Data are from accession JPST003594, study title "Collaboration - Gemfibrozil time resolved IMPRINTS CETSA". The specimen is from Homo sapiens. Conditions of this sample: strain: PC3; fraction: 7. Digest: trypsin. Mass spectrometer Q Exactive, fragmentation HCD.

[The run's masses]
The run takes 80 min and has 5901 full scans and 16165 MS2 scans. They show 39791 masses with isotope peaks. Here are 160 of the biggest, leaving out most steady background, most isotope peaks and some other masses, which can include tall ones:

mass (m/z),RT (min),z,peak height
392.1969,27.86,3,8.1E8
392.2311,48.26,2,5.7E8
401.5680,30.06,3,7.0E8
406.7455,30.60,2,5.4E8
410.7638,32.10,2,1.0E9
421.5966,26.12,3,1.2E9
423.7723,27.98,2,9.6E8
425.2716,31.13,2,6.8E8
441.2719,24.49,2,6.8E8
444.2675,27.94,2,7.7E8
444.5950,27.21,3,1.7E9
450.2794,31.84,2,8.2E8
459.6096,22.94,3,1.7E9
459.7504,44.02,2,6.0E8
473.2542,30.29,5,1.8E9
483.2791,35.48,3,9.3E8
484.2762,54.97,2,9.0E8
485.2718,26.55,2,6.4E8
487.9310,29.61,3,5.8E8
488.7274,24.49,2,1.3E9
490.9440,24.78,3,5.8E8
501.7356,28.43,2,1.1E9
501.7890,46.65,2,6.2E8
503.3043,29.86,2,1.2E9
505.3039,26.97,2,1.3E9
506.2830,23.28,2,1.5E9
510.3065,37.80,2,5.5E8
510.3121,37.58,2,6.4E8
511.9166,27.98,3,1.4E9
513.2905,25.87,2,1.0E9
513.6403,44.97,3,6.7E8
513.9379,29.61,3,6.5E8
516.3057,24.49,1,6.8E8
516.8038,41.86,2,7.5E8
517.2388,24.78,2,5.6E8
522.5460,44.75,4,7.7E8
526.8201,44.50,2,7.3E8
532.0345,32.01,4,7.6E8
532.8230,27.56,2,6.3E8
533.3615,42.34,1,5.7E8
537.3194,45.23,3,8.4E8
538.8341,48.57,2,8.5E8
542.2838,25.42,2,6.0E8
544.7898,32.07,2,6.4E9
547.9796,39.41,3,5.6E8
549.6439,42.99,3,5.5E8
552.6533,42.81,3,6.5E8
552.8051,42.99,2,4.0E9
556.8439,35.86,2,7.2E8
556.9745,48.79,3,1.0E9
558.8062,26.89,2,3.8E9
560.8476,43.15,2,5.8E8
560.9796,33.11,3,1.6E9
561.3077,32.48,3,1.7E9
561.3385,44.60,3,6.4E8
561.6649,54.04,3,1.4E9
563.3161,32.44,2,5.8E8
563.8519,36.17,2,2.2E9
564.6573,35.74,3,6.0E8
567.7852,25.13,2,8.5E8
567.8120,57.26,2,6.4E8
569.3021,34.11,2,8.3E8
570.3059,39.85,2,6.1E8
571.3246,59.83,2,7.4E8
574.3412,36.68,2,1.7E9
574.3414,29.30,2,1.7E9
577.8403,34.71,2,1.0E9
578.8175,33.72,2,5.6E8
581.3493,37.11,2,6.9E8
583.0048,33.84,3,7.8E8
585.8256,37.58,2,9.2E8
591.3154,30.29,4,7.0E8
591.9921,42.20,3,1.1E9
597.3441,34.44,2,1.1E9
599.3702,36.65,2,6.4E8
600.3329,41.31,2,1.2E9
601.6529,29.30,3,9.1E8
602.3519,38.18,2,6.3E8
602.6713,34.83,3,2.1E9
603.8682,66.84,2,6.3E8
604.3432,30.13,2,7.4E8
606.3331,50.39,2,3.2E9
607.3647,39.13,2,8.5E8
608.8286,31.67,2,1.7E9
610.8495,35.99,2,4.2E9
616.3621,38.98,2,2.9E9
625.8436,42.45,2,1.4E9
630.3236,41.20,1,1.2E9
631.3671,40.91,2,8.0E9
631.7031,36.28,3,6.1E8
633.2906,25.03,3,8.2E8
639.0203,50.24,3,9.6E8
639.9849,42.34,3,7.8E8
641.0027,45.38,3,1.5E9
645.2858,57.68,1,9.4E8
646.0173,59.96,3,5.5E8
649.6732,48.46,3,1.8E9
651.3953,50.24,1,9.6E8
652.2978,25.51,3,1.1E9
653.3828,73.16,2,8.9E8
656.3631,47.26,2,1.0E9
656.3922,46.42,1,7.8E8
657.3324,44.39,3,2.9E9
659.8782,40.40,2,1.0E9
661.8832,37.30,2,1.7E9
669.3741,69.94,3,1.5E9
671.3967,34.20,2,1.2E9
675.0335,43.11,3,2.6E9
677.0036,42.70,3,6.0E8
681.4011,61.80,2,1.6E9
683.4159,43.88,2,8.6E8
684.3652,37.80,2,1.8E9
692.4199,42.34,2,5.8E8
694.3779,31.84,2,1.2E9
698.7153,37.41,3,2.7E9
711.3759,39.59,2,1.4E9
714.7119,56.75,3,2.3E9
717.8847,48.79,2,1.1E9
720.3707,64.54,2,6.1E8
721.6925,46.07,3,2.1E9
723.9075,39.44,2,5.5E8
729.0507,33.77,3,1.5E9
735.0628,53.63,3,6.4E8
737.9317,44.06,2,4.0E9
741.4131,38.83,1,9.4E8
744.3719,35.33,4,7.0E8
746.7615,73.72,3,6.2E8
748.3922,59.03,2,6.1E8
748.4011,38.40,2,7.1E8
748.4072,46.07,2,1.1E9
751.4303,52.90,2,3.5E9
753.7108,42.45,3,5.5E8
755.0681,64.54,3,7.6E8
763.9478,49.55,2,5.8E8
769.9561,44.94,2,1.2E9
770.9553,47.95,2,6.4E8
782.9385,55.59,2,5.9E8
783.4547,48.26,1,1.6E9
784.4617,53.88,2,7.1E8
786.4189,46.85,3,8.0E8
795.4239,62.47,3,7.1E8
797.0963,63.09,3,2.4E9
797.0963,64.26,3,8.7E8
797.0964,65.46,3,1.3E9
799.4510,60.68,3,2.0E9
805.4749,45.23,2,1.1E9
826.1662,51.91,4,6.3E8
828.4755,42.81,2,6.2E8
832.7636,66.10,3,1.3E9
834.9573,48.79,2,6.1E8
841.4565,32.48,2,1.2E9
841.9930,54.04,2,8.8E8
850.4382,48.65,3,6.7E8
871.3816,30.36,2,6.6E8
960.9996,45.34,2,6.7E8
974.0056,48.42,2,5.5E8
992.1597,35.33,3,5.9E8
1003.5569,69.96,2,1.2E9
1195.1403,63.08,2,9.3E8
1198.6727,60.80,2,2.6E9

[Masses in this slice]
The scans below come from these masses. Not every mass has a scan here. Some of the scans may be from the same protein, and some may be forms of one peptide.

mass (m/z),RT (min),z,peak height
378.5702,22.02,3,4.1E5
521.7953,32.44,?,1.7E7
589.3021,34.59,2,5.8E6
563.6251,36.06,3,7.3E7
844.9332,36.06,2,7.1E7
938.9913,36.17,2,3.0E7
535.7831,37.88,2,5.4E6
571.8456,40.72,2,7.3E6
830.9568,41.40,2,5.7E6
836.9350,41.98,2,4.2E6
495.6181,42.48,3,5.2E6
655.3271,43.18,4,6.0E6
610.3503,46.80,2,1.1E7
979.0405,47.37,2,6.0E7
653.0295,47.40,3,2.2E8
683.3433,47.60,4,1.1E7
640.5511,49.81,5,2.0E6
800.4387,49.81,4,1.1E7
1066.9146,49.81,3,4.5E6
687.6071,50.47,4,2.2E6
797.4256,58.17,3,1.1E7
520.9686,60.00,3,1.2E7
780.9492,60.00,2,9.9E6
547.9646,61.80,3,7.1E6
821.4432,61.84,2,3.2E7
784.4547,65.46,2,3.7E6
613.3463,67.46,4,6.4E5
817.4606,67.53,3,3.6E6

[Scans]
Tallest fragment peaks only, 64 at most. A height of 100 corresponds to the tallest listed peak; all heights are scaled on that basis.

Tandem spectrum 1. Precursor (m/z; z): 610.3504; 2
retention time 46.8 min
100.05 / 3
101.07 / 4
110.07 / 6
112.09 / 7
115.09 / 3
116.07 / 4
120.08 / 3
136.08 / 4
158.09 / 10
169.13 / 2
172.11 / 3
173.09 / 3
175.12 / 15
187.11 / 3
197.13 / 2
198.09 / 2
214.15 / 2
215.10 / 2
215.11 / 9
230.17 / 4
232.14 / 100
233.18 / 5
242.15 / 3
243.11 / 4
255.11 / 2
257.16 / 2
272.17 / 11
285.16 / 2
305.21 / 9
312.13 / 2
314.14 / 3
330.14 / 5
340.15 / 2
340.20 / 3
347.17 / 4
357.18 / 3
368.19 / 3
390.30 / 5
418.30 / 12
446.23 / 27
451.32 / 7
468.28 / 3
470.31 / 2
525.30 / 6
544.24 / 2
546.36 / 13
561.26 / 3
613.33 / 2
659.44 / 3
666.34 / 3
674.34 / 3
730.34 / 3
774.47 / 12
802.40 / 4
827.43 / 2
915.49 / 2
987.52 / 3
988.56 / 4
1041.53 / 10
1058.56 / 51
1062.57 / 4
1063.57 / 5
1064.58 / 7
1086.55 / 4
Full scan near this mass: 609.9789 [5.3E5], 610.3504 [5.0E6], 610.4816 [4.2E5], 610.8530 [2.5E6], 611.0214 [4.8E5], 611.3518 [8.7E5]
Putative peptide: [+304.2071]-LQIDVDGR
How sure: 0.99
Alternative assignments: n/a
Protein: RNA cytosine C(5)-methyltransferase NSUN2 (NSUN2, Q08J23)
Identified fragments: y1 = 175.12 | y2 = 232.14 | y3 = 347.17 | y4 = 446.23 | y5 = 561.26 | y6 = 674.34 | y7 = 802.40 | b1 = 418.30 | b2 = 546.36 | b3 = 659.44 | b4 = 774.47 | b6 = 988.56 | y1-NH3 = 158.09 | y2-NH3 = 215.11 | y3-NH3 = 330.14 | y5-NH3 = 544.24 | a1 = 390.30 | int(DV-CO) = 187.11 | int(QI-CO) = 214.15 | int(DV) = 215.10 | int(QI) = 242.15 | int(QID) = 357.18 | Q immonium = 101.07 | R-NH3 immonium = 112.09 | tag ion = 305.21

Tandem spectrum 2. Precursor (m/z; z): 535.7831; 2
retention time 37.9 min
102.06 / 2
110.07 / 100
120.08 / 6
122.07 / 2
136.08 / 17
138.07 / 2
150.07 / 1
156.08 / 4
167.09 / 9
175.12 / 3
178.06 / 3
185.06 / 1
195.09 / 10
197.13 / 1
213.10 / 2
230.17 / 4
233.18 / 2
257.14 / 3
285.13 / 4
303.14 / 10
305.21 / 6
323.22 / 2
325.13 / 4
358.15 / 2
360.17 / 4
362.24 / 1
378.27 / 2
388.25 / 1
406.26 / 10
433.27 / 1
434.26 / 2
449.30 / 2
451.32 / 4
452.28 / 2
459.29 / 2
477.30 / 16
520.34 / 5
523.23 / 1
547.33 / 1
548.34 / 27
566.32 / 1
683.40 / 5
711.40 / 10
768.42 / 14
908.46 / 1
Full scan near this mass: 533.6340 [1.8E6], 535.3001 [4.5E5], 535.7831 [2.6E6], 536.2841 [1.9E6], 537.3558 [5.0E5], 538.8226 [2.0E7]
Putative peptide: [+304.2071]-TAAYGHF
How sure: 0.95
Alternative assignments: n/a
Protein: S-adenosylmethionine synthase isoform type-2 (MAT2A, P31153)
Identified fragments: y2 = 303.14 | y3 = 360.17 | y4 = 523.23 | b1 = 406.26 | b2 = 477.30 | b3 = 548.34 | b4 = 711.40 | b5 = 768.42 | y2-H2O = 285.13 | b2-H2O = 459.29 | a1 = 378.27 | a2 = 449.30 | a3 = 520.34 | a4 = 683.40 | int(GH-CO) = 167.09 | int(GH) = 195.09 | int(YGH) = 358.15 | H immonium = 110.07 | F immonium = 120.08 | Y immonium = 136.08 | tag ion = 305.21

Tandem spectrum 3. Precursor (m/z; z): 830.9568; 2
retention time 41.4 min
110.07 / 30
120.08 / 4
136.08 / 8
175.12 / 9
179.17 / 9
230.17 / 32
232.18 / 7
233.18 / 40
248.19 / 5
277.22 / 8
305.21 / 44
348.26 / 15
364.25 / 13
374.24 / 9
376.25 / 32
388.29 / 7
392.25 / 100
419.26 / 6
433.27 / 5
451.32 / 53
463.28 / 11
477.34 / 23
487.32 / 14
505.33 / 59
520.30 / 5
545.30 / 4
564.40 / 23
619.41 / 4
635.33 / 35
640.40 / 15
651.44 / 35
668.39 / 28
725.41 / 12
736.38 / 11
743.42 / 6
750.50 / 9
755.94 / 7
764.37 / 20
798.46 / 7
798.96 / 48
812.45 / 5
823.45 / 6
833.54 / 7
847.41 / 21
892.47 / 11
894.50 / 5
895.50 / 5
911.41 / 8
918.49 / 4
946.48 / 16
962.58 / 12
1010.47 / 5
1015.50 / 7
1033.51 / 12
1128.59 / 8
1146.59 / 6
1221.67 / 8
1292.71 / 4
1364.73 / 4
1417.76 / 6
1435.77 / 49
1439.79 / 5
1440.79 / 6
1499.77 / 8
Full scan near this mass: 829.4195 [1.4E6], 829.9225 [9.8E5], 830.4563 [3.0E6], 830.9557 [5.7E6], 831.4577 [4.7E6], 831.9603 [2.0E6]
Putative peptide: [+304.2071]-ASGDEM[+15.9949]VSLK[+304.2071]
How sure: 0.99
Alternative assignments: n/a
Protein: Heat shock protein HSP 90-alpha (HSP90AA1, P07900)
Identified fragments: y1 = 451.32 | y2 = 564.40 | y3 = 651.44 | y4 = 750.50 | b1 = 376.25 | b2 = 463.28 | b3 = 520.30 | b4 = 635.33 | b5 = 764.37 | b6 = 911.41 | b7 = 1010.47 | y5-CH4SO = 833.54 | y6-CH4SO = 962.58 | y9-CH4SO = 1221.67 | b6-CH4SO = 847.41 | b7-CH4SO = 946.48 | b8-CH4SO = 1033.51 | b9-CH4SO = 1146.59 | a1 = 348.26 | a5 = 736.38 | p-CH4SO++ = 798.96 | tag ion = 305.21

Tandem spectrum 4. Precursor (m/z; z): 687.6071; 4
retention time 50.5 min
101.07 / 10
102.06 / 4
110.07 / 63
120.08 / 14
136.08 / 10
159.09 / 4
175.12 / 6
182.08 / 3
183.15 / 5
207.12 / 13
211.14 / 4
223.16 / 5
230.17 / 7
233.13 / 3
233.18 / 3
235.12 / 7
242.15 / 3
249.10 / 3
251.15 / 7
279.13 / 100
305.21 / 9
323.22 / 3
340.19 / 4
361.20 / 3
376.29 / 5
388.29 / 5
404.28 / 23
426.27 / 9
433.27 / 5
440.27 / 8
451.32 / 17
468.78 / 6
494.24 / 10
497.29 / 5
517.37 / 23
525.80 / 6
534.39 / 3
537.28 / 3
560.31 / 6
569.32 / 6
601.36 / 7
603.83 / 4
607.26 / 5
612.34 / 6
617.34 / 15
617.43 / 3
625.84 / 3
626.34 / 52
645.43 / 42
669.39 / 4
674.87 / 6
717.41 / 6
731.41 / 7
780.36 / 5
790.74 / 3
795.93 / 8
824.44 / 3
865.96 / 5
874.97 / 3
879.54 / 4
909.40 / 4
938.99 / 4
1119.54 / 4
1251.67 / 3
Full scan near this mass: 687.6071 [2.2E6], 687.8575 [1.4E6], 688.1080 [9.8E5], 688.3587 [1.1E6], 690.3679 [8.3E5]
Putative peptide: [+304.2071]-VIQPHGGGSNPLEGTQHLQDVPY
How sure: 0.99
Alternative assignments: n/a
Protein: Desmoglein-2 (DSG2, Q14126)
Identified fragments: y1 = 182.08 | y2 = 279.13 | b1 = 404.28 | b2 = 517.37 | b3 = 645.43 | b5 = 879.54 | b5++ = 440.27 | b6++ = 468.78 | b7++ = 497.29 | b8++ = 525.80 | b9++ = 569.32 | b10 = 1251.67 | b10++ = 626.34 | b11++ = 674.87 | b12++ = 731.41 | b13++ = 795.93 | b14++ = 824.44 | b15++ = 874.97 | b16++ = 938.99 | b20+++ = 790.74 | b9-H2O++ = 560.31 | b10-H2O++ = 617.34 | b15-H2O++ = 865.96 | a1 = 376.29 | a3 = 617.43 | int(PL-CO) = 183.15 | int(PH-CO) = 207.12 | int(PL) = 211.14 | int(HL-CO) = 223.16 | int(PH) = 235.12 | int(IQ) = 242.15 | int(HL) = 251.15 | int(PLE) = 340.19 | int(HLQD) = 494.24 | Q immonium = 101.07 | E immonium = 102.06 | H immonium = 110.07 | Y immonium = 136.08 | tag ion = 305.21

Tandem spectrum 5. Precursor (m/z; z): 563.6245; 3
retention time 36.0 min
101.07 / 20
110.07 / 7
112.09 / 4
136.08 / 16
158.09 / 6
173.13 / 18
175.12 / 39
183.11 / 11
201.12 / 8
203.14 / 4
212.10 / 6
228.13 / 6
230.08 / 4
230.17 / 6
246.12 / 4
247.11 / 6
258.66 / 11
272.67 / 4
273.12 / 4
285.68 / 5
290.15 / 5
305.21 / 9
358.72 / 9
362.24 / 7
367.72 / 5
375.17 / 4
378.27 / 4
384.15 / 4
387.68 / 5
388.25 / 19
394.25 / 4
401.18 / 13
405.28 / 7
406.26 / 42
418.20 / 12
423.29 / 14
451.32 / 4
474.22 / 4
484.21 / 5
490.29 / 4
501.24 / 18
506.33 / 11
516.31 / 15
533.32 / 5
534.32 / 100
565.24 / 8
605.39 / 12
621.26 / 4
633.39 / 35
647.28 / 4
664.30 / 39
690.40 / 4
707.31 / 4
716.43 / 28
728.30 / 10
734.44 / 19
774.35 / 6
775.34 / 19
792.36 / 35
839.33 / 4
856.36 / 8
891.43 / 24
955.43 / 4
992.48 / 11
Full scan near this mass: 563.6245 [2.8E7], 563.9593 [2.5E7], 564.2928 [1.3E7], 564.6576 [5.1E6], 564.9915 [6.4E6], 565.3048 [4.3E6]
Putative peptide: [+304.2071]-TQVTVQYM[+15.9949]QDR
How sure: 0.99
Alternative assignments: n/a
Protein: S-adenosylmethionine synthase isoform type-2 (MAT2A, P31153)
Identified fragments: y1 = 175.12 | y2 = 290.15 | y3 = 418.20 | y4 = 565.24 | y5 = 728.30 | y6 = 856.36 | y7 = 955.43 | b1 = 406.26 | b2 = 534.32 | b3 = 633.39 | b4 = 734.44 | y1-NH3 = 158.09 | y2-NH3 = 273.12 | y3-NH3 = 401.18 | y4-CH4SO = 501.24 | y5-CH4SO = 664.30 | y6-CH4SO = 792.36 | y6-NH3 = 839.33 | y7-CH4SO = 891.43 | y8-CH4SO = 992.48 | b2-H2O = 516.31 | b4-H2O = 716.43 | a1 = 378.27 | a2 = 506.33 | a3 = 605.39 | int(VT-CO) = 173.13 | int(VT-H2O) = 183.11 | int(VT) = 201.12 | int(QV) = 228.13 | Q immonium = 101.07 | R-NH3 immonium = 112.09 | Y immonium = 136.08 | tag ion = 305.21

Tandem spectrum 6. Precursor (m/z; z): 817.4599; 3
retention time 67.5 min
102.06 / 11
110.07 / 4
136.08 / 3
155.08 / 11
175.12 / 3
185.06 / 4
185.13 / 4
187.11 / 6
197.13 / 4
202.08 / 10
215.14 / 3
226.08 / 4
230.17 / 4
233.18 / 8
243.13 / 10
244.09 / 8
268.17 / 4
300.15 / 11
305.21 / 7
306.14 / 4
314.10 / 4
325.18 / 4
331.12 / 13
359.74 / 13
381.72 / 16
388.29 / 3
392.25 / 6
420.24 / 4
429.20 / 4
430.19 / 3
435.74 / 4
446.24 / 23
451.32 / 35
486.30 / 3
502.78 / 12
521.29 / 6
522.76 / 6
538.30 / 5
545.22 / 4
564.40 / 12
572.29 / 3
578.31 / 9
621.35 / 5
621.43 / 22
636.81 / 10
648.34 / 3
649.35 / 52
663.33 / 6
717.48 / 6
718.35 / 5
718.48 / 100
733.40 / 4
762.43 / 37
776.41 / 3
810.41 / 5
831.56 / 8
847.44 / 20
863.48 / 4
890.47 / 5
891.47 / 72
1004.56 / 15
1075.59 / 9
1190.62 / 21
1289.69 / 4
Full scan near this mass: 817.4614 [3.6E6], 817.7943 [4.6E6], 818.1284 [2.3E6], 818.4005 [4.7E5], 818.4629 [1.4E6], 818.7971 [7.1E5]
Putative peptide: [+304.2071]-SEGALELADVSNELPGLK[+304.2071]
How sure: 0.99
Alternative assignments: n/a
Protein: RNA cytosine C(5)-methyltransferase NSUN2 (NSUN2, Q08J23)
Identified fragments: y1 = 451.32 | y2 = 564.40 | y3 = 621.43 | y4 = 718.48 | y4++ = 359.74 | y5 = 831.56 | b1 = 392.25 | b2 = 521.29 | b3 = 578.31 | b4 = 649.35 | b5 = 762.43 | b6 = 891.47 | b7 = 1004.56 | b8 = 1075.59 | b9 = 1190.62 | b10 = 1289.69 | a4 = 621.35 | a6 = 863.48 | int(PG) = 155.08 | int(AL) = 185.13 | int(VS) = 187.11 | int(SN) = 202.08 | int(LE-CO) = 215.14 | int(NE-H2O) = 226.08 | int(LE) = 243.13 | int(NE) = 244.09 | int(LPG) = 268.17 | int(LAD) = 300.15 | int(SNE) = 331.12 | int(ELAD) = 429.20 | int(VSNE) = 430.19 | E immonium = 102.06 | tag ion = 305.21

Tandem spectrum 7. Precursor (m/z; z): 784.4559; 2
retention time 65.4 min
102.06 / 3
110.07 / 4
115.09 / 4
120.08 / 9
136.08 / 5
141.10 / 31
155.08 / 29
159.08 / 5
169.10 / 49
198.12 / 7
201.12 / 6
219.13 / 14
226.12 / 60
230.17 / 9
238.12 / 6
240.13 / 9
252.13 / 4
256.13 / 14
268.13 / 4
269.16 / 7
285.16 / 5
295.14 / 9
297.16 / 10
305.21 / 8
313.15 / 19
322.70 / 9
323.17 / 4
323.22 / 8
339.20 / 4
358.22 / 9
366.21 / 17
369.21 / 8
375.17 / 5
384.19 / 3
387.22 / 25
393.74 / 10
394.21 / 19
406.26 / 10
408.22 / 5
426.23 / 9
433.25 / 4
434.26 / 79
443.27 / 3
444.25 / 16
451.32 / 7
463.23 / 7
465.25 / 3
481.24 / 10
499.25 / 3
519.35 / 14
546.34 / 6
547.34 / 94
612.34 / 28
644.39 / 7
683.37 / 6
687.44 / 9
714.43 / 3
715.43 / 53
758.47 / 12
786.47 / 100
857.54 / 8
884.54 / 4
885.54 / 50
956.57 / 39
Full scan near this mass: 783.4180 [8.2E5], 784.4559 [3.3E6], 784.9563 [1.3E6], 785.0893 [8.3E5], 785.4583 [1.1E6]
Putative peptide: [+304.2071]-ELPAAVAPAGPASL
How sure: 0.99
Alternative assignments: n/a
Protein: 6-phosphogluconolactonase (PGLS, O95336)
Identified fragments: y2 = 219.13 | y4 = 387.22 | y5 = 444.25 | y7 = 612.34 | y8 = 683.37 | b1 = 434.26 | b2 = 547.34 | b3 = 644.39 | b4 = 715.43 | b5 = 786.47 | b6 = 885.54 | b7 = 956.57 | y2-H2O = 201.12 | y4-H2O = 369.21 | y5-H2O = 426.23 | a1 = 406.26 | a2 = 519.35 | a4 = 687.44 | a5 = 758.47 | a6 = 857.54 | int(PA-CO) = 141.10 | int(GP) = 155.08 | int(AS) = 159.08 | int(PA) = 169.10 | int(PAG) = 226.12 | int(PAS-H2O) = 238.12 | int(PAA) = 240.13 | int(PAS) = 256.13 | int(APAG) = 297.16 | int(GPAS) = 313.15 | int(PAGP) = 323.17 | int(PAAV) = 339.20 | int(PAGPA) = 394.21 | int(PAGPAS) = 481.24 | E immonium = 102.06 | tag ion = 305.21

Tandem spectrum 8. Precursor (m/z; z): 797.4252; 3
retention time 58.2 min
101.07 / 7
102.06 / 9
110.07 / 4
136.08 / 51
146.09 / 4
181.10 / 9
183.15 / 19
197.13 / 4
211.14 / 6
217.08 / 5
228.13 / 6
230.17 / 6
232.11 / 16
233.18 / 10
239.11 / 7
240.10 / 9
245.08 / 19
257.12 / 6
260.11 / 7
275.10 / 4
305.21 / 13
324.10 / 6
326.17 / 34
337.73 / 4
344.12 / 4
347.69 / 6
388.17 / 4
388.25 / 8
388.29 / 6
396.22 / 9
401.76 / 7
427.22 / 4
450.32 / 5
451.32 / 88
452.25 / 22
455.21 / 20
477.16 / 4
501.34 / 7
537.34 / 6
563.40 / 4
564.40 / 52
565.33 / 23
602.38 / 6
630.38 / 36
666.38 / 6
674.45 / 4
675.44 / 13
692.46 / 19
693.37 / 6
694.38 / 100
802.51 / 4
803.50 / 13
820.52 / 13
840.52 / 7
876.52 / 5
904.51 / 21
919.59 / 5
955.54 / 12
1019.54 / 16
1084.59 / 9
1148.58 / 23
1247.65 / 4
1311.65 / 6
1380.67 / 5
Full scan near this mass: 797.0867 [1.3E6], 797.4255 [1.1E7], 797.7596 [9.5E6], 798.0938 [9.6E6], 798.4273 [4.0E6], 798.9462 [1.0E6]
Putative peptide: [+304.2071]-M[+15.9949]IEPIDEYC[+57.0215]VQQLK[+304.2071]
How sure: 0.99
Alternative assignments: n/a
Protein: Heat shock protein HSP 90-alpha (HSP90AA1, P07900)
Identified fragments: y1 = 451.32 | y2 = 564.40 | y3 = 692.46 | y4 = 820.52 | y5 = 919.59 | b1 = 452.25 | b2 = 565.33 | b3 = 694.38 | b5 = 904.51 | b6 = 1019.54 | b7 = 1148.58 | b8 = 1311.65 | y3-H2O = 674.45 | y3-NH3 = 675.44 | y4-H2O = 802.51 | y4-NH3 = 803.50 | b2-CH4SO = 501.34 | b3-CH4SO = 630.38 | b5-CH4SO = 840.52 | b6-CH4SO = 955.54 | b7-CH4SO = 1084.59 | b8-CH4SO = 1247.65 | a2 = 537.34 | a3 = 666.38 | a5 = 876.52 | int(PI-CO) = 183.15 | int(PI) = 211.14 | int(DE-CO) = 217.08 | int(VQ) = 228.13 | int(C[+57.0215]V-CO) = 232.11 | int(DE) = 245.08 | int(QQ) = 257.12 | int(C[+57.0215]V) = 260.11 | int(YC[+57.0215]) = 324.10 | int(PID) = 326.17 | int(C[+57.0215]VQ) = 388.17 | int(EPID) = 455.21 | Q immonium = 101.07 | E immonium = 102.06 | Y immonium = 136.08 | tag ion = 305.21

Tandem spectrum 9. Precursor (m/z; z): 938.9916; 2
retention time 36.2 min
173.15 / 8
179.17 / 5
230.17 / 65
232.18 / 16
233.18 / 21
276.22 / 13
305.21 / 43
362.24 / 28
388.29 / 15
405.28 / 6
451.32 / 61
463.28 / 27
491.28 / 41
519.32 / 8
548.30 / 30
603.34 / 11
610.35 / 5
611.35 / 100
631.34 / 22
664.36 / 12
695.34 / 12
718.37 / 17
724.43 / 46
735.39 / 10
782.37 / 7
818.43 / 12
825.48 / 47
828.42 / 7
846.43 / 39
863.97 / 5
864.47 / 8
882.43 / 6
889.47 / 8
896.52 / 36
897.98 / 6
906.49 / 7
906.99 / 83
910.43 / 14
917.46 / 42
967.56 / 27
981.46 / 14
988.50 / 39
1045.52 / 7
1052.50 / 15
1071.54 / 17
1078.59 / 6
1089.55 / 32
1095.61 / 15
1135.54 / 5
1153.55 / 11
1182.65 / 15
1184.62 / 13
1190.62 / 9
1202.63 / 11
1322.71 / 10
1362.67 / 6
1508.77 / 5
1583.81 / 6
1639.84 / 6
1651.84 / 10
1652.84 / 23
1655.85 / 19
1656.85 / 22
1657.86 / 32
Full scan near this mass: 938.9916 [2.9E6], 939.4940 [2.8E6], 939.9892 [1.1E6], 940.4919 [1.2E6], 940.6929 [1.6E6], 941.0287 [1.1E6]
Putative peptide: [+304.2071]-GEGM[+15.9949]SQAATIC[+57.0215]K[+304.2071]
How sure: 0.99
Alternative assignments: n/a
Protein: Fumarylacetoacetase (FAH, P16930)
Identified fragments: y1 = 451.32 | y2 = 611.35 | y3 = 724.43 | y4 = 825.48 | y5 = 896.52 | y6 = 967.56 | y7 = 1095.61 | y8 = 1182.65 | b1 = 362.24 | b2 = 491.28 | b3 = 548.30 | b4 = 695.34 | b5 = 782.37 | b6 = 910.43 | b7 = 981.46 | b8 = 1052.50 | b9 = 1153.55 | y7-NH3 = 1078.59 | y10-CH4SO = 1322.71 | b4-CH4SO = 631.34 | b5-CH4SO = 718.37 | b6-CH4SO = 846.43 | b7-CH4SO = 917.46 | b8-CH4SO = 988.50 | b9-CH4SO = 1089.55 | b9-H2O = 1135.54 | b10-CH4SO = 1202.63 | b11-CH4SO = 1362.67 | a2 = 463.28 | a6 = 882.43 | p-CH4SO++ = 906.99 | tag ion = 305.21

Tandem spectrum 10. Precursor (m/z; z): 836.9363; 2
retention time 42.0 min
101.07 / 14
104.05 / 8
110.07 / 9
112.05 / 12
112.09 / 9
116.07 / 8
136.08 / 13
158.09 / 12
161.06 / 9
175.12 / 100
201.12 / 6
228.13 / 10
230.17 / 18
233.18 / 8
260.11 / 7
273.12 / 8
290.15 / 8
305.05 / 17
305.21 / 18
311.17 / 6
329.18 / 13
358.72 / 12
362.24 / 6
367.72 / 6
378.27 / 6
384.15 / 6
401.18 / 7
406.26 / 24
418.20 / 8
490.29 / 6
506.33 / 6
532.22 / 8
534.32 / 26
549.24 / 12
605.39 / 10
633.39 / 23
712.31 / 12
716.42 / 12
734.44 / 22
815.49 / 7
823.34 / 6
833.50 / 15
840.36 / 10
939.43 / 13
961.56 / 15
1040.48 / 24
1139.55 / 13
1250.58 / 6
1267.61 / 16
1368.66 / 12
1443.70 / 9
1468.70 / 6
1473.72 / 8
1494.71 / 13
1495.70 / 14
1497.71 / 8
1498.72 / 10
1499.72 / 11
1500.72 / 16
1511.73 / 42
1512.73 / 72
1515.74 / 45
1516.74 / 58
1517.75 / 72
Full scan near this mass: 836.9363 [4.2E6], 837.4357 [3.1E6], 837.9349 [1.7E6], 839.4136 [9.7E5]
Compared with scan 5, the neutral mass is about 15.99 Da lighter. Shared peaks include that scan's b1, b2, b3, b4, y1, y2 and y3. Moved by the same mass: scan 5's y4 to 549.24, y5 to 712.31, y6 to 840.36, y7 to 939.43.
Putative peptide: [+304.2071]-TQVTVQYMQDR
How sure: 0.99
Alternative assignments: n/a
Protein: S-adenosylmethionine synthase isoform type-2 (MAT2A, P31153)
Identified fragments: y1 = 175.12 | y2 = 290.15 | y3 = 418.20 | y4 = 549.24 | y5 = 712.31 | y6 = 840.36 | y7 = 939.43 | y8 = 1040.48 | y9 = 1139.55 | y10 = 1267.61 | b1 = 406.26 | b2 = 534.32 | b3 = 633.39 | b4 = 734.44 | b5 = 833.50 | b6 = 961.56 | y1-NH3 = 158.09 | y2-NH3 = 273.12 | y3-NH3 = 401.18 | y4-NH3 = 532.22 | y6-NH3 = 823.34 | y10-NH3 = 1250.58 | b4-H2O = 716.42 | b5-H2O = 815.49 | a1 = 378.27 | a2 = 506.33 | a3 = 605.39 | int(VT) = 201.12 | int(QV) = 228.13 | int(MQ) = 260.11 | int(QVT-H2O) = 311.17 | int(QVT) = 329.18 | Q immonium = 101.07 | M immonium = 104.05 | R-NH3 immonium = 112.09 | Y immonium = 136.08 | tag ion = 305.21

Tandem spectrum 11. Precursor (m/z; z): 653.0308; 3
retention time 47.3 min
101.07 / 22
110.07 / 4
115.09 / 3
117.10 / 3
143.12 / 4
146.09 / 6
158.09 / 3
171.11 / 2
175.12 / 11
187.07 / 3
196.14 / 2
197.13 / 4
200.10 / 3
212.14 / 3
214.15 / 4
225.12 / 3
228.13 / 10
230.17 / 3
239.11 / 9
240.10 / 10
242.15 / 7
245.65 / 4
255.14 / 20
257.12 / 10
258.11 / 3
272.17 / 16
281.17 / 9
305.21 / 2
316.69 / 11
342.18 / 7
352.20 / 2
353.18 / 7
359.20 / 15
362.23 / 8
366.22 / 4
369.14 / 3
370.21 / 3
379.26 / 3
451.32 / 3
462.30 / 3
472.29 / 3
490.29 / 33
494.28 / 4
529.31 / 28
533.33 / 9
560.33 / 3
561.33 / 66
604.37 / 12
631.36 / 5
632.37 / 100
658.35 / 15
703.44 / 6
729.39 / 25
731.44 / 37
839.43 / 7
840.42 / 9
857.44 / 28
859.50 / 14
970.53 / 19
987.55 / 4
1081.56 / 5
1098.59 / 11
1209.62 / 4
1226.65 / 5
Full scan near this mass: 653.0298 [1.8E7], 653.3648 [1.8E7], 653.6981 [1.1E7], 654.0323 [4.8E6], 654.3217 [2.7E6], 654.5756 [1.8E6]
Putative peptide: [+304.2071]-GQAAVQQLQAEGLSPR
How sure: 0.99
Alternative assignments: n/a
Protein: Carbonyl reductase [NADPH] 1 (CBR1, P16152) (or a close relative)
Identified fragments: y1 = 175.12 | y2 = 272.17 | y3 = 359.20 | y4 = 472.29 | y5 = 529.31 | y6 = 658.35 | y7 = 729.39 | y8 = 857.44 | y9 = 970.53 | y10 = 1098.59 | y11 = 1226.65 | b1 = 362.23 | b2 = 490.29 | b3 = 561.33 | b4 = 632.37 | b5 = 731.44 | b6 = 859.50 | b7 = 987.55 | y1-NH3 = 158.09 | y2-NH3 = 255.14 | y3-NH3 = 342.18 | y4-NH3++ = 228.13 | y8-H2O = 839.43 | y8-NH3 = 840.42 | y10-NH3 = 1081.56 | y11-NH3 = 1209.62 | a2 = 462.30 | a3 = 533.33 | a4 = 604.37 | a5 = 703.44 | int(AV-CO) = 143.12 | int(AV) = 171.11 | int(EG) = 187.07 | int(QA) = 200.10 | int(QL-CO) = 214.15 | int(AEG-H2O) = 240.10 | int(QL) = 242.15 | int(QQ) = 257.12 | int(AEG) = 258.11 | int(QQL) = 370.21 | Q immonium = 101.07 | tag ion = 305.21

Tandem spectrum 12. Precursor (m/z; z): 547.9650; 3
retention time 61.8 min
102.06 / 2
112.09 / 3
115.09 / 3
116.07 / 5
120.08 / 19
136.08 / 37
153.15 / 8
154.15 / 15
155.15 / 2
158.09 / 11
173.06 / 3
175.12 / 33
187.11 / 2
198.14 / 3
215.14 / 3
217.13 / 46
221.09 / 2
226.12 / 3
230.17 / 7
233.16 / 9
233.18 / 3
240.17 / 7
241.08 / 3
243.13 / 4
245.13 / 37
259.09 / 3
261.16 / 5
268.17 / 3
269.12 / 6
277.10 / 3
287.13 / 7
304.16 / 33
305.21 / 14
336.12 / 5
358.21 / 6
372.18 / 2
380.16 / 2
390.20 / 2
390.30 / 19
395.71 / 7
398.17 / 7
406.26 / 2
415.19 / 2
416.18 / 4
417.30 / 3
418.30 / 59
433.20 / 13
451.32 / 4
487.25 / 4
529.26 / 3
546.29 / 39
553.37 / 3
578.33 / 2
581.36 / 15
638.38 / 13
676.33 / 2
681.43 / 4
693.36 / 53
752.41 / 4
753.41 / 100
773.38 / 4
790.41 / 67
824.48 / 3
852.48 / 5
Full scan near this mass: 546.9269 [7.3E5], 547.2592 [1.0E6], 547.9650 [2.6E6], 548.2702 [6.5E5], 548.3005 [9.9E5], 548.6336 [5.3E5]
Putative peptide: [+304.2071]-LYGDVPFIEER
How sure: 0.99
Alternative assignments: n/a
Protein: CTP synthase 2 (CTPS2, Q9NRF8)
Identified fragments: y1 = 175.12 | y2 = 304.16 | y3 = 433.20 | y4 = 546.29 | y5 = 693.36 | y6 = 790.41 | y6++ = 395.71 | b1 = 418.30 | b2 = 581.36 | b3 = 638.38 | b4 = 753.41 | b5 = 852.48 | y1-NH3 = 158.09 | y2-NH3 = 287.13 | y3-H2O = 415.19 | y3-NH3 = 416.18 | y4-NH3 = 529.26 | y5-NH3 = 676.33 | y6-NH3 = 773.38 | a1 = 390.30 | a2 = 553.37 | a5 = 824.48 | int(GD) = 173.06 | int(IE-CO) = 215.14 | int(PF-CO) = 217.13 | int(YG) = 221.09 | int(FI-CO) = 233.16 | int(EE-H2O) = 241.08 | int(IE) = 243.13 | int(PF) = 245.13 | int(EE) = 259.09 | int(FI) = 261.16 | int(YGD) = 336.12 | int(PFI) = 358.21 | int(IEE) = 372.18 | int(FIE) = 390.20 | int(PFIE) = 487.25 | E immonium = 102.06 | R-NH3 immonium = 112.09 | F immonium = 120.08 | Y immonium = 136.08 | tag ion = 305.21

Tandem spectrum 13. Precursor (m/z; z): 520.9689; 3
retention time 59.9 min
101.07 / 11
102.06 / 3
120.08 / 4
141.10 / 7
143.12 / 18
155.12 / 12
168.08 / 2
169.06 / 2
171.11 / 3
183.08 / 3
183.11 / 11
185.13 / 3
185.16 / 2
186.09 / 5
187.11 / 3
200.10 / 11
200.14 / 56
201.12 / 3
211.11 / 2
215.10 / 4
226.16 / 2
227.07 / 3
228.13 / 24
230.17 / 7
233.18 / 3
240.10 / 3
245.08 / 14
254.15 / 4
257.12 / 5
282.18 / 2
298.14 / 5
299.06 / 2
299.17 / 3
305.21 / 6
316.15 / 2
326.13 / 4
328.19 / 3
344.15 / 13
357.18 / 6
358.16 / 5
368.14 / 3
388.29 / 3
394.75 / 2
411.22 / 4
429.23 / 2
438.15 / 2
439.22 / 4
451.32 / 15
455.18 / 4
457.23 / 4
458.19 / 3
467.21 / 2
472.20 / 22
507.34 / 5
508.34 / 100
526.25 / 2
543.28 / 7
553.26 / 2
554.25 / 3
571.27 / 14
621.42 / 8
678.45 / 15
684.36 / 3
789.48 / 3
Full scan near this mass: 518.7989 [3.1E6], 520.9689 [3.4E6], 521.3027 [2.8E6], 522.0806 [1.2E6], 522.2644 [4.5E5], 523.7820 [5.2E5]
Putative peptide: NIEDVIAQGIGK[+304.2071]
How sure: 0.99
Alternative assignments: n/a
Protein: Large ribosomal subunit protein P2 (RPLP2, P05387)
Identified fragments: y1 = 451.32 | y1++ = 226.16 | y2 = 508.34 | y3 = 621.42 | y4 = 678.45 | b2 = 228.13 | b3 = 357.18 | b4 = 472.20 | b5 = 571.27 | b6 = 684.36 | y5-NH3 = 789.48 | b2-NH3 = 211.11 | b4-NH3 = 455.18 | b5-H2O = 553.26 | b5-NH3 = 554.25 | a2 = 200.14 | a5 = 543.28 | int(GI-CO) = 143.12 | int(GI) = 171.11 | int(IA) = 185.13 | int(QG) = 186.09 | int(DV-CO) = 187.11 | int(AQ) = 200.10 | int(DV) = 215.10 | int(ED-H2O) = 227.07 | int(ED) = 245.08 | int(AQG) = 257.12 | int(QGI) = 299.17 | int(EDV-H2O) = 326.13 | int(DVI) = 328.19 | int(EDV) = 344.15 | int(IED) = 358.16 | int(IEDV) = 457.23 | Q immonium = 101.07 | E immonium = 102.06 | tag ion = 305.21

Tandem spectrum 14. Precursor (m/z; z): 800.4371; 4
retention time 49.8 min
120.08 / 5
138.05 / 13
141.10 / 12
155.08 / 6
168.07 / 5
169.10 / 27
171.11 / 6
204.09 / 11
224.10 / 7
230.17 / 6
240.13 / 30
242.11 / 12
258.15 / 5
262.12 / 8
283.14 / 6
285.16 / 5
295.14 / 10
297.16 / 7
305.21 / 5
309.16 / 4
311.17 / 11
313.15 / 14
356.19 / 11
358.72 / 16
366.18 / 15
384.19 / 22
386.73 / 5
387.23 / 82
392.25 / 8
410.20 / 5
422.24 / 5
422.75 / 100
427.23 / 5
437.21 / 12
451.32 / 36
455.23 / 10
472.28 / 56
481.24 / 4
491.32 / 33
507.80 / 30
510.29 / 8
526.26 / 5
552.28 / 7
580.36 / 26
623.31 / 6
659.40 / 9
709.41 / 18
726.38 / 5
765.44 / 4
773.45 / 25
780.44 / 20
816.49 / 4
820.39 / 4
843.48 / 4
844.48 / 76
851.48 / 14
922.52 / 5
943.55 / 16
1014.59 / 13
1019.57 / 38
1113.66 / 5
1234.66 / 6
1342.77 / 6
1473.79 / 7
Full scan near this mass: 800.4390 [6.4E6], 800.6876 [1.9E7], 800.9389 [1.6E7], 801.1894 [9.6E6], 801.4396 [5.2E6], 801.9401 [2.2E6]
Putative peptide: [+304.2071]-SVPAGGAVAVSAAPGSAAPAAGSAPAAAEEK[+304.2071]
How sure: 0.99
Alternative assignments: n/a
Protein: Large ribosomal subunit protein P2 (RPLP2, P05387)
Identified fragments: y1 = 451.32 | y2 = 580.36 | y3 = 709.41 | y4 = 780.44 | y5 = 851.48 | y6 = 922.52 | y7 = 1019.57 | y7++ = 510.29 | y10 = 1234.66 | y13 = 1473.79 | b1 = 392.25 | b2 = 491.32 | b4 = 659.40 | b6 = 773.45 | b7 = 844.48 | b8 = 943.55 | b9 = 1014.59 | b10 = 1113.66 | b13 = 1342.77 | a7 = 816.49 | int(PGS-H2O) = 224.10 | int(AAP) = 240.13 | int(PGS) = 242.11 | int(AVS) = 258.15 | int(PAGG) = 283.14 | int(GGAV) = 285.16 | int(AAPG) = 297.16 | int(AAPA) = 311.17 | int(APGS) = 313.15 | int(PGSAA) = 384.19 | int(PAAGSA) = 455.23 | int(PGSAAP) = 481.24 | tag ion = 305.21

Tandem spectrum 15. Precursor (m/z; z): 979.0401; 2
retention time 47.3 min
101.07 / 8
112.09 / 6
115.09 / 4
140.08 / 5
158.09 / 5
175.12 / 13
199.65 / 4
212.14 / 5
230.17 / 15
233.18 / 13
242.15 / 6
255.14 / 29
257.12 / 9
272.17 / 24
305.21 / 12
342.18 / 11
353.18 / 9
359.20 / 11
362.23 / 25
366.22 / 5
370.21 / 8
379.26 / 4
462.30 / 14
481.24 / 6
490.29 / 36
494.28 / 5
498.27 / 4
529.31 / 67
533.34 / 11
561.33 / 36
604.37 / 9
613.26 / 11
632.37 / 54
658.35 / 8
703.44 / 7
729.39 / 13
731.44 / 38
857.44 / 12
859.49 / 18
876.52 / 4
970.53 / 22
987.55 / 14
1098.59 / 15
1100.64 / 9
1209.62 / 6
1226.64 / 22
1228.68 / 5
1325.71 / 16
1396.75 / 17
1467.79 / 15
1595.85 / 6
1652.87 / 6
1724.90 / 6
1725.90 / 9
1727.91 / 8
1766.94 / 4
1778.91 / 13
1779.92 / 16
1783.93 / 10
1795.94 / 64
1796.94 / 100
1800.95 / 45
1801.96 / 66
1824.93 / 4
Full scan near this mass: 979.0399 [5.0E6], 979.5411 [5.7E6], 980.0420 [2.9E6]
Same neutral mass as scan 11, in a different charge state and at about the same time. The peaks in common include scan 11's y3, y5, y6, y7, y8, y9, y10 and y11.
Putative peptide: [+304.2071]-GQAAVQQLQAEGLSPR
How sure: 0.99
Alternative assignments: n/a
Protein: Carbonyl reductase [NADPH] 1 (CBR1, P16152) (or a close relative)
Identified fragments: y1 = 175.12 | y2 = 272.17 | y3 = 359.20 | y5 = 529.31 | y6 = 658.35 | y7 = 729.39 | y8 = 857.44 | y9 = 970.53 | y10 = 1098.59 | y11 = 1226.64 | y12 = 1325.71 | y13 = 1396.75 | y14 = 1467.79 | y15 = 1595.85 | b1 = 362.23 | b2 = 490.29 | b3 = 561.33 | b4 = 632.37 | b5 = 731.44 | b6 = 859.49 | b7 = 987.55 | b8 = 1100.64 | y1-NH3 = 158.09 | y2-NH3 = 255.14 | y3-NH3 = 342.18 | y11-NH3 = 1209.62 | a2 = 462.30 | a3 = 533.34 | a4 = 604.37 | a5 = 703.44 | int(QL) = 242.15 | int(QQ) = 257.12 | int(QQL) = 370.21 | int(QQLQ) = 498.27 | Q immonium = 101.07 | R-NH3 immonium = 112.09 | tag ion = 305.21

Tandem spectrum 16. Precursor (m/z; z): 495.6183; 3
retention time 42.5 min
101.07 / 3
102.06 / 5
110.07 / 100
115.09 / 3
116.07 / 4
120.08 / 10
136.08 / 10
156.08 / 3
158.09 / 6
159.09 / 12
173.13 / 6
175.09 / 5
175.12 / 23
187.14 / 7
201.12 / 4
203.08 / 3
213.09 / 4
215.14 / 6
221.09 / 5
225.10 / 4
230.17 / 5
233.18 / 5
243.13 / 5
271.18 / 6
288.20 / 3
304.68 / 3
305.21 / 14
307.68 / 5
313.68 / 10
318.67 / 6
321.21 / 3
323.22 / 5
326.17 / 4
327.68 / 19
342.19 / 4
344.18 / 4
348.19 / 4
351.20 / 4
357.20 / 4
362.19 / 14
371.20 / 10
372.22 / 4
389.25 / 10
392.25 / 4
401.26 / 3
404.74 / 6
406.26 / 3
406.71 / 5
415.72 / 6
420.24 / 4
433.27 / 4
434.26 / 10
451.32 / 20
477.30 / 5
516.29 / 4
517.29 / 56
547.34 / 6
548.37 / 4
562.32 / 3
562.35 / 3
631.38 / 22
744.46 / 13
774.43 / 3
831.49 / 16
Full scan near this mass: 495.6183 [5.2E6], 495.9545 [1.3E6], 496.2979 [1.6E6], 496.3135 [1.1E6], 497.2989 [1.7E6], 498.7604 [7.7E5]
Putative peptide: [+304.2071]-PDHSIIETLR
How sure: 0.99
Alternative assignments: n/a
Protein: Heat shock protein HSP 90-alpha (HSP90AA1, P07900)
Identified fragments: y1 = 175.12 | y2 = 288.20 | y3 = 389.25 | y5 = 631.38 | y6 = 744.46 | y7 = 831.49 | b2 = 517.29 | b3++ = 327.68 | b4++ = 371.20 | y1-NH3 = 158.09 | y2-NH3 = 271.18 | y3-NH3 = 372.22 | y5-NH3++ = 307.68 | b3-H2O++ = 318.67 | b4-H2O++ = 362.19 | int(SI-CO) = 173.13 | int(TL-CO) = 187.14 | int(SI) = 201.12 | int(TL) = 215.14 | int(HS) = 225.10 | int(IE) = 243.13 | int(IET-H2O) = 326.17 | int(IET) = 344.18 | E immonium = 102.06 | H immonium = 110.07 | tag ion = 305.21

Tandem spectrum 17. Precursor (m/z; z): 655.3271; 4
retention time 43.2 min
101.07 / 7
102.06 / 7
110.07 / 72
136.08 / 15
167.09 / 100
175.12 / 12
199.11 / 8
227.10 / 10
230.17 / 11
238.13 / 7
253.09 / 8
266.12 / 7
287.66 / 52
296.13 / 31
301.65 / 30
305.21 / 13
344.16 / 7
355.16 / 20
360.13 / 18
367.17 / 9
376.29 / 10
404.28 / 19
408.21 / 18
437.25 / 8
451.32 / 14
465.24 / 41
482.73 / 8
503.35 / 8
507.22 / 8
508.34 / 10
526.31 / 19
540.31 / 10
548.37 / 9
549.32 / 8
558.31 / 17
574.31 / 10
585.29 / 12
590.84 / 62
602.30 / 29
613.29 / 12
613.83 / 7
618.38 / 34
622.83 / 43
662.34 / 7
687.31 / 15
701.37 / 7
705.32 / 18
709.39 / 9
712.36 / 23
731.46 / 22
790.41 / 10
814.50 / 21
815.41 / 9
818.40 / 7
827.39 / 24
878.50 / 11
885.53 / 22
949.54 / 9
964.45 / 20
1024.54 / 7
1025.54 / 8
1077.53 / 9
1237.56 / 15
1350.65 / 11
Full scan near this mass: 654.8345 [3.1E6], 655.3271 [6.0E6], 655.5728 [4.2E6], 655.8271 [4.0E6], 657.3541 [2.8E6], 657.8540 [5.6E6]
Putative peptide: [+304.2071]-C[+57.0215]HVNPEQVIC[+57.0215]IHDVSSTYR
How sure: 0.99
Alternative assignments: n/a
Protein: CTP synthase 2 (CTPS2, Q9NRF8)
Identified fragments: y1 = 175.12 | y5 = 613.29 | y6 = 712.36 | y7 = 827.39 | y8 = 964.45 | y8++ = 482.73 | y9 = 1077.53 | y10 = 1237.56 | y11 = 1350.65 | b1 = 465.24 | b2 = 602.30 | b2++ = 301.65 | b3 = 701.37 | b4 = 815.41 | b4++ = 408.21 | b7++ = 585.29 | a1 = 437.25 | a2 = 574.31 | int(PEQ) = 355.16 | Q immonium = 101.07 | E immonium = 102.06 | H immonium = 110.07 | Y immonium = 136.08 | tag ion = 305.21

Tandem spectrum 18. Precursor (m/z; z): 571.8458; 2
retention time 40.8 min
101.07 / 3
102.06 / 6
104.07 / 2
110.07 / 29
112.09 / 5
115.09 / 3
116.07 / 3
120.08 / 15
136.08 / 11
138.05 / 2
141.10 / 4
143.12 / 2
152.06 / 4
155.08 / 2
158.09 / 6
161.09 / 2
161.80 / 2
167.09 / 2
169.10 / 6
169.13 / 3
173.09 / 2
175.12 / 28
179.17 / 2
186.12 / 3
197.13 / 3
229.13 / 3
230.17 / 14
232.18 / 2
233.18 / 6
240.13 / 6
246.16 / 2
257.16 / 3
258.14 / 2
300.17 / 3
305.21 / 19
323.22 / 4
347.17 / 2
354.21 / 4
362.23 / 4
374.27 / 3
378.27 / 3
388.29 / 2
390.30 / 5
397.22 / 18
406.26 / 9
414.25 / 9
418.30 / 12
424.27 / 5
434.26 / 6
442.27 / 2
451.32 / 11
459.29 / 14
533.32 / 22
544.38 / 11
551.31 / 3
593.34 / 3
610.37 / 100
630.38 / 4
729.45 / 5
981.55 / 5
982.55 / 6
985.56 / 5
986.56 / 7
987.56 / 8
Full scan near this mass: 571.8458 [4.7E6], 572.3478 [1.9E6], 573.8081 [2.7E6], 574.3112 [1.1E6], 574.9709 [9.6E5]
Putative peptide: [+304.2071]-LDPVPAAR
How sure: 0.99
Alternative assignments: n/a
Protein: E3 ubiquitin-protein ligase Praja-1 (PJA1, Q8NG27)
Identified fragments: y1 = 175.12 | y2 = 246.16 | y4 = 414.25 | y5++ = 257.16 | y6 = 610.37 | b1 = 418.30 | b2 = 533.32 | b3 = 630.38 | b4 = 729.45 | y1-NH3 = 158.09 | y2-NH3 = 229.13 | y3-NH3 = 300.17 | y4-NH3 = 397.22 | y6-NH3 = 593.34 | a1 = 390.30 | int(PA-CO) = 141.10 | int(PA) = 169.10 | int(PV-CO) = 169.13 | int(PV) = 197.13 | int(PAA) = 240.13 | R-NH3 immonium = 112.09 | tag ion = 305.21

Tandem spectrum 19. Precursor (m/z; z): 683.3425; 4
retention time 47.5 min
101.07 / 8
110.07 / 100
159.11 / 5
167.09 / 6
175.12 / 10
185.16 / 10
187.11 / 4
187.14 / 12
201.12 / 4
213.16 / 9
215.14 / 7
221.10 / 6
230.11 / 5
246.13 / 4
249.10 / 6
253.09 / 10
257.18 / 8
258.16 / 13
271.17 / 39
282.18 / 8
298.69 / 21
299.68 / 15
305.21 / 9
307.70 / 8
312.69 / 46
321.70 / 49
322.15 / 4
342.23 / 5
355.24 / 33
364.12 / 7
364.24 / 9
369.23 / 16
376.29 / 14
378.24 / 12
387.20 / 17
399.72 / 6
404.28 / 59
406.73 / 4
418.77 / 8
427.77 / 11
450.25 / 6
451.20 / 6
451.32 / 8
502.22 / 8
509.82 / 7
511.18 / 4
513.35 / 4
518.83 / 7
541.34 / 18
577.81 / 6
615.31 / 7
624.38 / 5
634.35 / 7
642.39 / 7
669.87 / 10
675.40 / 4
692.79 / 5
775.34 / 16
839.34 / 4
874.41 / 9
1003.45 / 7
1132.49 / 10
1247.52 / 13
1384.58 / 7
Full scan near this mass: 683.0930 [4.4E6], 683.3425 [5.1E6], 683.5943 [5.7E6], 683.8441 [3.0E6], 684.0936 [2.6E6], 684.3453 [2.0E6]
Putative peptide: [+304.2071]-VHTIVISVQHDEEVC[+57.0215]LDEM[+15.9949]R with an M+1 precursor
How sure: 0.70
Alternative assignments: [+304.2071]-VHTIVISVQ[+0.9840]HDEEVC[+57.0215]LDEM[+15.9949]R (prob. 0.15)
A deamidated peptide is hard to tell from a heavier isotope of the unmodified one.
Protein: S-adenosylmethionine synthase isoform type-2 (MAT2A, P31153)
Identified fragments (top candidate): y1 = 175.12 | y2 = 322.15 | y3 = 451.20 | y6 = 839.34 | b1 = 404.28 | b2 = 541.34 | b2++ = 271.17 | b3 = 642.39 | b3++ = 321.70 | b4++ = 378.24 | b5++ = 427.77 | y2-CH4SO = 258.16 | y3-CH4SO = 387.20 | y4-CH4SO = 502.22 | y5-CH4SO = 615.31 | y6-CH4SO = 775.34 | y7-CH4SO = 874.41 | y8-CH4SO = 1003.45 | y9-CH4SO = 1132.49 | y10-CH4SO = 1247.52 | y11-CH4SO = 1384.58 | b3-H2O = 624.38 | b3-H2O++ = 312.69 | b4-H2O++ = 369.23 | b5-H2O++ = 418.77 | b7-H2O++ = 518.83 | a1 = 376.29 | a2 = 513.35 | int(SV-CO) = 159.11 | int(IV-CO) = 185.16 | int(SV) = 187.11 | int(TI-CO) = 187.14 | int(IS) = 201.12 | int(IV) = 213.16 | int(TI) = 215.14 | int(HD) = 253.09 | int(HDEE) = 511.18 | Q immonium = 101.07 | H immonium = 110.07 | tag ion = 305.21

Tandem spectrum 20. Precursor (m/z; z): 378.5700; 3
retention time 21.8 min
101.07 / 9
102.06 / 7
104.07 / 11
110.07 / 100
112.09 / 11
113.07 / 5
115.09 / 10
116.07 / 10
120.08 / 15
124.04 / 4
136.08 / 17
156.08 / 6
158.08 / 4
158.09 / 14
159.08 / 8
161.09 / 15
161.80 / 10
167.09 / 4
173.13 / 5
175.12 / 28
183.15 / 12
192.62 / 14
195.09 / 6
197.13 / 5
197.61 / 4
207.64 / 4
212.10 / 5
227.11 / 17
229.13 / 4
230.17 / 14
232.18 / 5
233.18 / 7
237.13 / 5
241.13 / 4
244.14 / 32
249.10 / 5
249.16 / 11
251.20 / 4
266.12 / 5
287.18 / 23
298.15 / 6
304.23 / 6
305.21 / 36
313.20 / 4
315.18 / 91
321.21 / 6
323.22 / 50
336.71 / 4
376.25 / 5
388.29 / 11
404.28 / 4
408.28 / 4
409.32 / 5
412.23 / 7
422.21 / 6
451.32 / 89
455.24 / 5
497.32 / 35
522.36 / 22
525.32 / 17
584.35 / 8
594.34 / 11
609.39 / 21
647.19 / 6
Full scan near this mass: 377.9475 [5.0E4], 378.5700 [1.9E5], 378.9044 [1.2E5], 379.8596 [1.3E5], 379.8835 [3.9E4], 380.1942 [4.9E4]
Putative peptide: unidentified

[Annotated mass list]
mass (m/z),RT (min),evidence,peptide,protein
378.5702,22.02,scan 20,unknown,-
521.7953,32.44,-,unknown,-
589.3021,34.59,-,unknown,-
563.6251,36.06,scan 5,[+304.2071]-TQVTVQYM[+15.9949]QDR,MAT2A
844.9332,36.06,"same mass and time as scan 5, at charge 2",[+304.2071]-TQVTVQYM[+15.9949]QDR,MAT2A
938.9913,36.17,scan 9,[+304.2071]-GEGM[+15.9949]SQAATIC[+57.0215]K[+304.2071],FAH
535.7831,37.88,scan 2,[+304.2071]-TAAYGHF,MAT2A
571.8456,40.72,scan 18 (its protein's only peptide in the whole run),[+304.2071]-LDPVPAAR,PJA1 (rests on one peptide)
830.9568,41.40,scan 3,[+304.2071]-ASGDEM[+15.9949]VSLK[+304.2071],HSP90AA1
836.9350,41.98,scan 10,[+304.2071]-TQVTVQYMQDR,MAT2A
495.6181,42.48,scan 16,[+304.2071]-PDHSIIETLR,HSP90AA1
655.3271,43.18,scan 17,[+304.2071]-C[+57.0215]HVNPEQVIC[+57.0215]IHDVSSTYR,CTPS2
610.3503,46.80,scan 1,[+304.2071]-LQIDVDGR,NSUN2
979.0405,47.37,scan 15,[+304.2071]-GQAAVQQLQAEGLSPR,CBR1 (or a close relative)
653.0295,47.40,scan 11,[+304.2071]-GQAAVQQLQAEGLSPR,CBR1 (or a close relative)
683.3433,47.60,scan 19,[+304.2071]-VHTIVISVQHDEEVC[+57.0215]LDEM[+15.9949]R with an M+1 precursor (uncertain),MAT2A
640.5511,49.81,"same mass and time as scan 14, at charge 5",[+304.2071]-SVPAGGAVAVSAAPGSAAPAAGSAPAAAEEK[+304.2071],RPLP2
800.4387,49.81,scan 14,[+304.2071]-SVPAGGAVAVSAAPGSAAPAAGSAPAAAEEK[+304.2071],RPLP2
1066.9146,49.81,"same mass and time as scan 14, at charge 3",[+304.2071]-SVPAGGAVAVSAAPGSAAPAAGSAPAAAEEK[+304.2071],RPLP2
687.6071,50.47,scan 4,[+304.2071]-VIQPHGGGSNPLEGTQHLQDVPY,DSG2
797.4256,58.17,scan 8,[+304.2071]-M[+15.9949]IEPIDEYC[+57.0215]VQQLK[+304.2071],HSP90AA1
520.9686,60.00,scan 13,NIEDVIAQGIGK[+304.2071],RPLP2
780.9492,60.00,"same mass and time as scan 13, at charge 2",NIEDVIAQGIGK[+304.2071],RPLP2
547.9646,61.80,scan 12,[+304.2071]-LYGDVPFIEER,CTPS2
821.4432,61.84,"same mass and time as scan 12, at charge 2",[+304.2071]-LYGDVPFIEER,CTPS2
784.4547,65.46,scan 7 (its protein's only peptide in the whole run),[+304.2071]-ELPAAVAPAGPASL,PGLS (rests on one peptide)
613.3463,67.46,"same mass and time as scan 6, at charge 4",[+304.2071]-SEGALELADVSNELPGLK[+304.2071],NSUN2
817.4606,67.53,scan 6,[+304.2071]-SEGALELADVSNELPGLK[+304.2071],NSUN2

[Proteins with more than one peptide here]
- Scans 1 and 6: 2 peptides of RNA cytosine C(5)-methyltransferase NSUN2 (NSUN2, Q08J23). These scans cover residues 249-256 and 339-356 of its 767 residues.
- Scans 2, 5, 10 and 19: 3 peptides of S-adenosylmethionine synthase isoform type-2 (MAT2A, P31153). These scans cover residues 182-192, 200-219 and 374-380 of its 395 residues.
- Scans 3, 8 and 16: 3 peptides of Heat shock protein HSP 90-alpha (HSP90AA1, P07900). These scans cover residues 469-478, 521-534 and 638-647 of its 732 residues.
- Scans 12 and 17: 2 peptides of CTP synthase 2 (CTPS2, Q9NRF8). These scans cover residues 234-252 and 467-477 of its 586 residues.
- Scans 13 and 14: 2 peptides of Large ribosomal subunit protein P2 (RPLP2, P05387). These scans cover residues 50-61 and 64-94 of its 115 residues.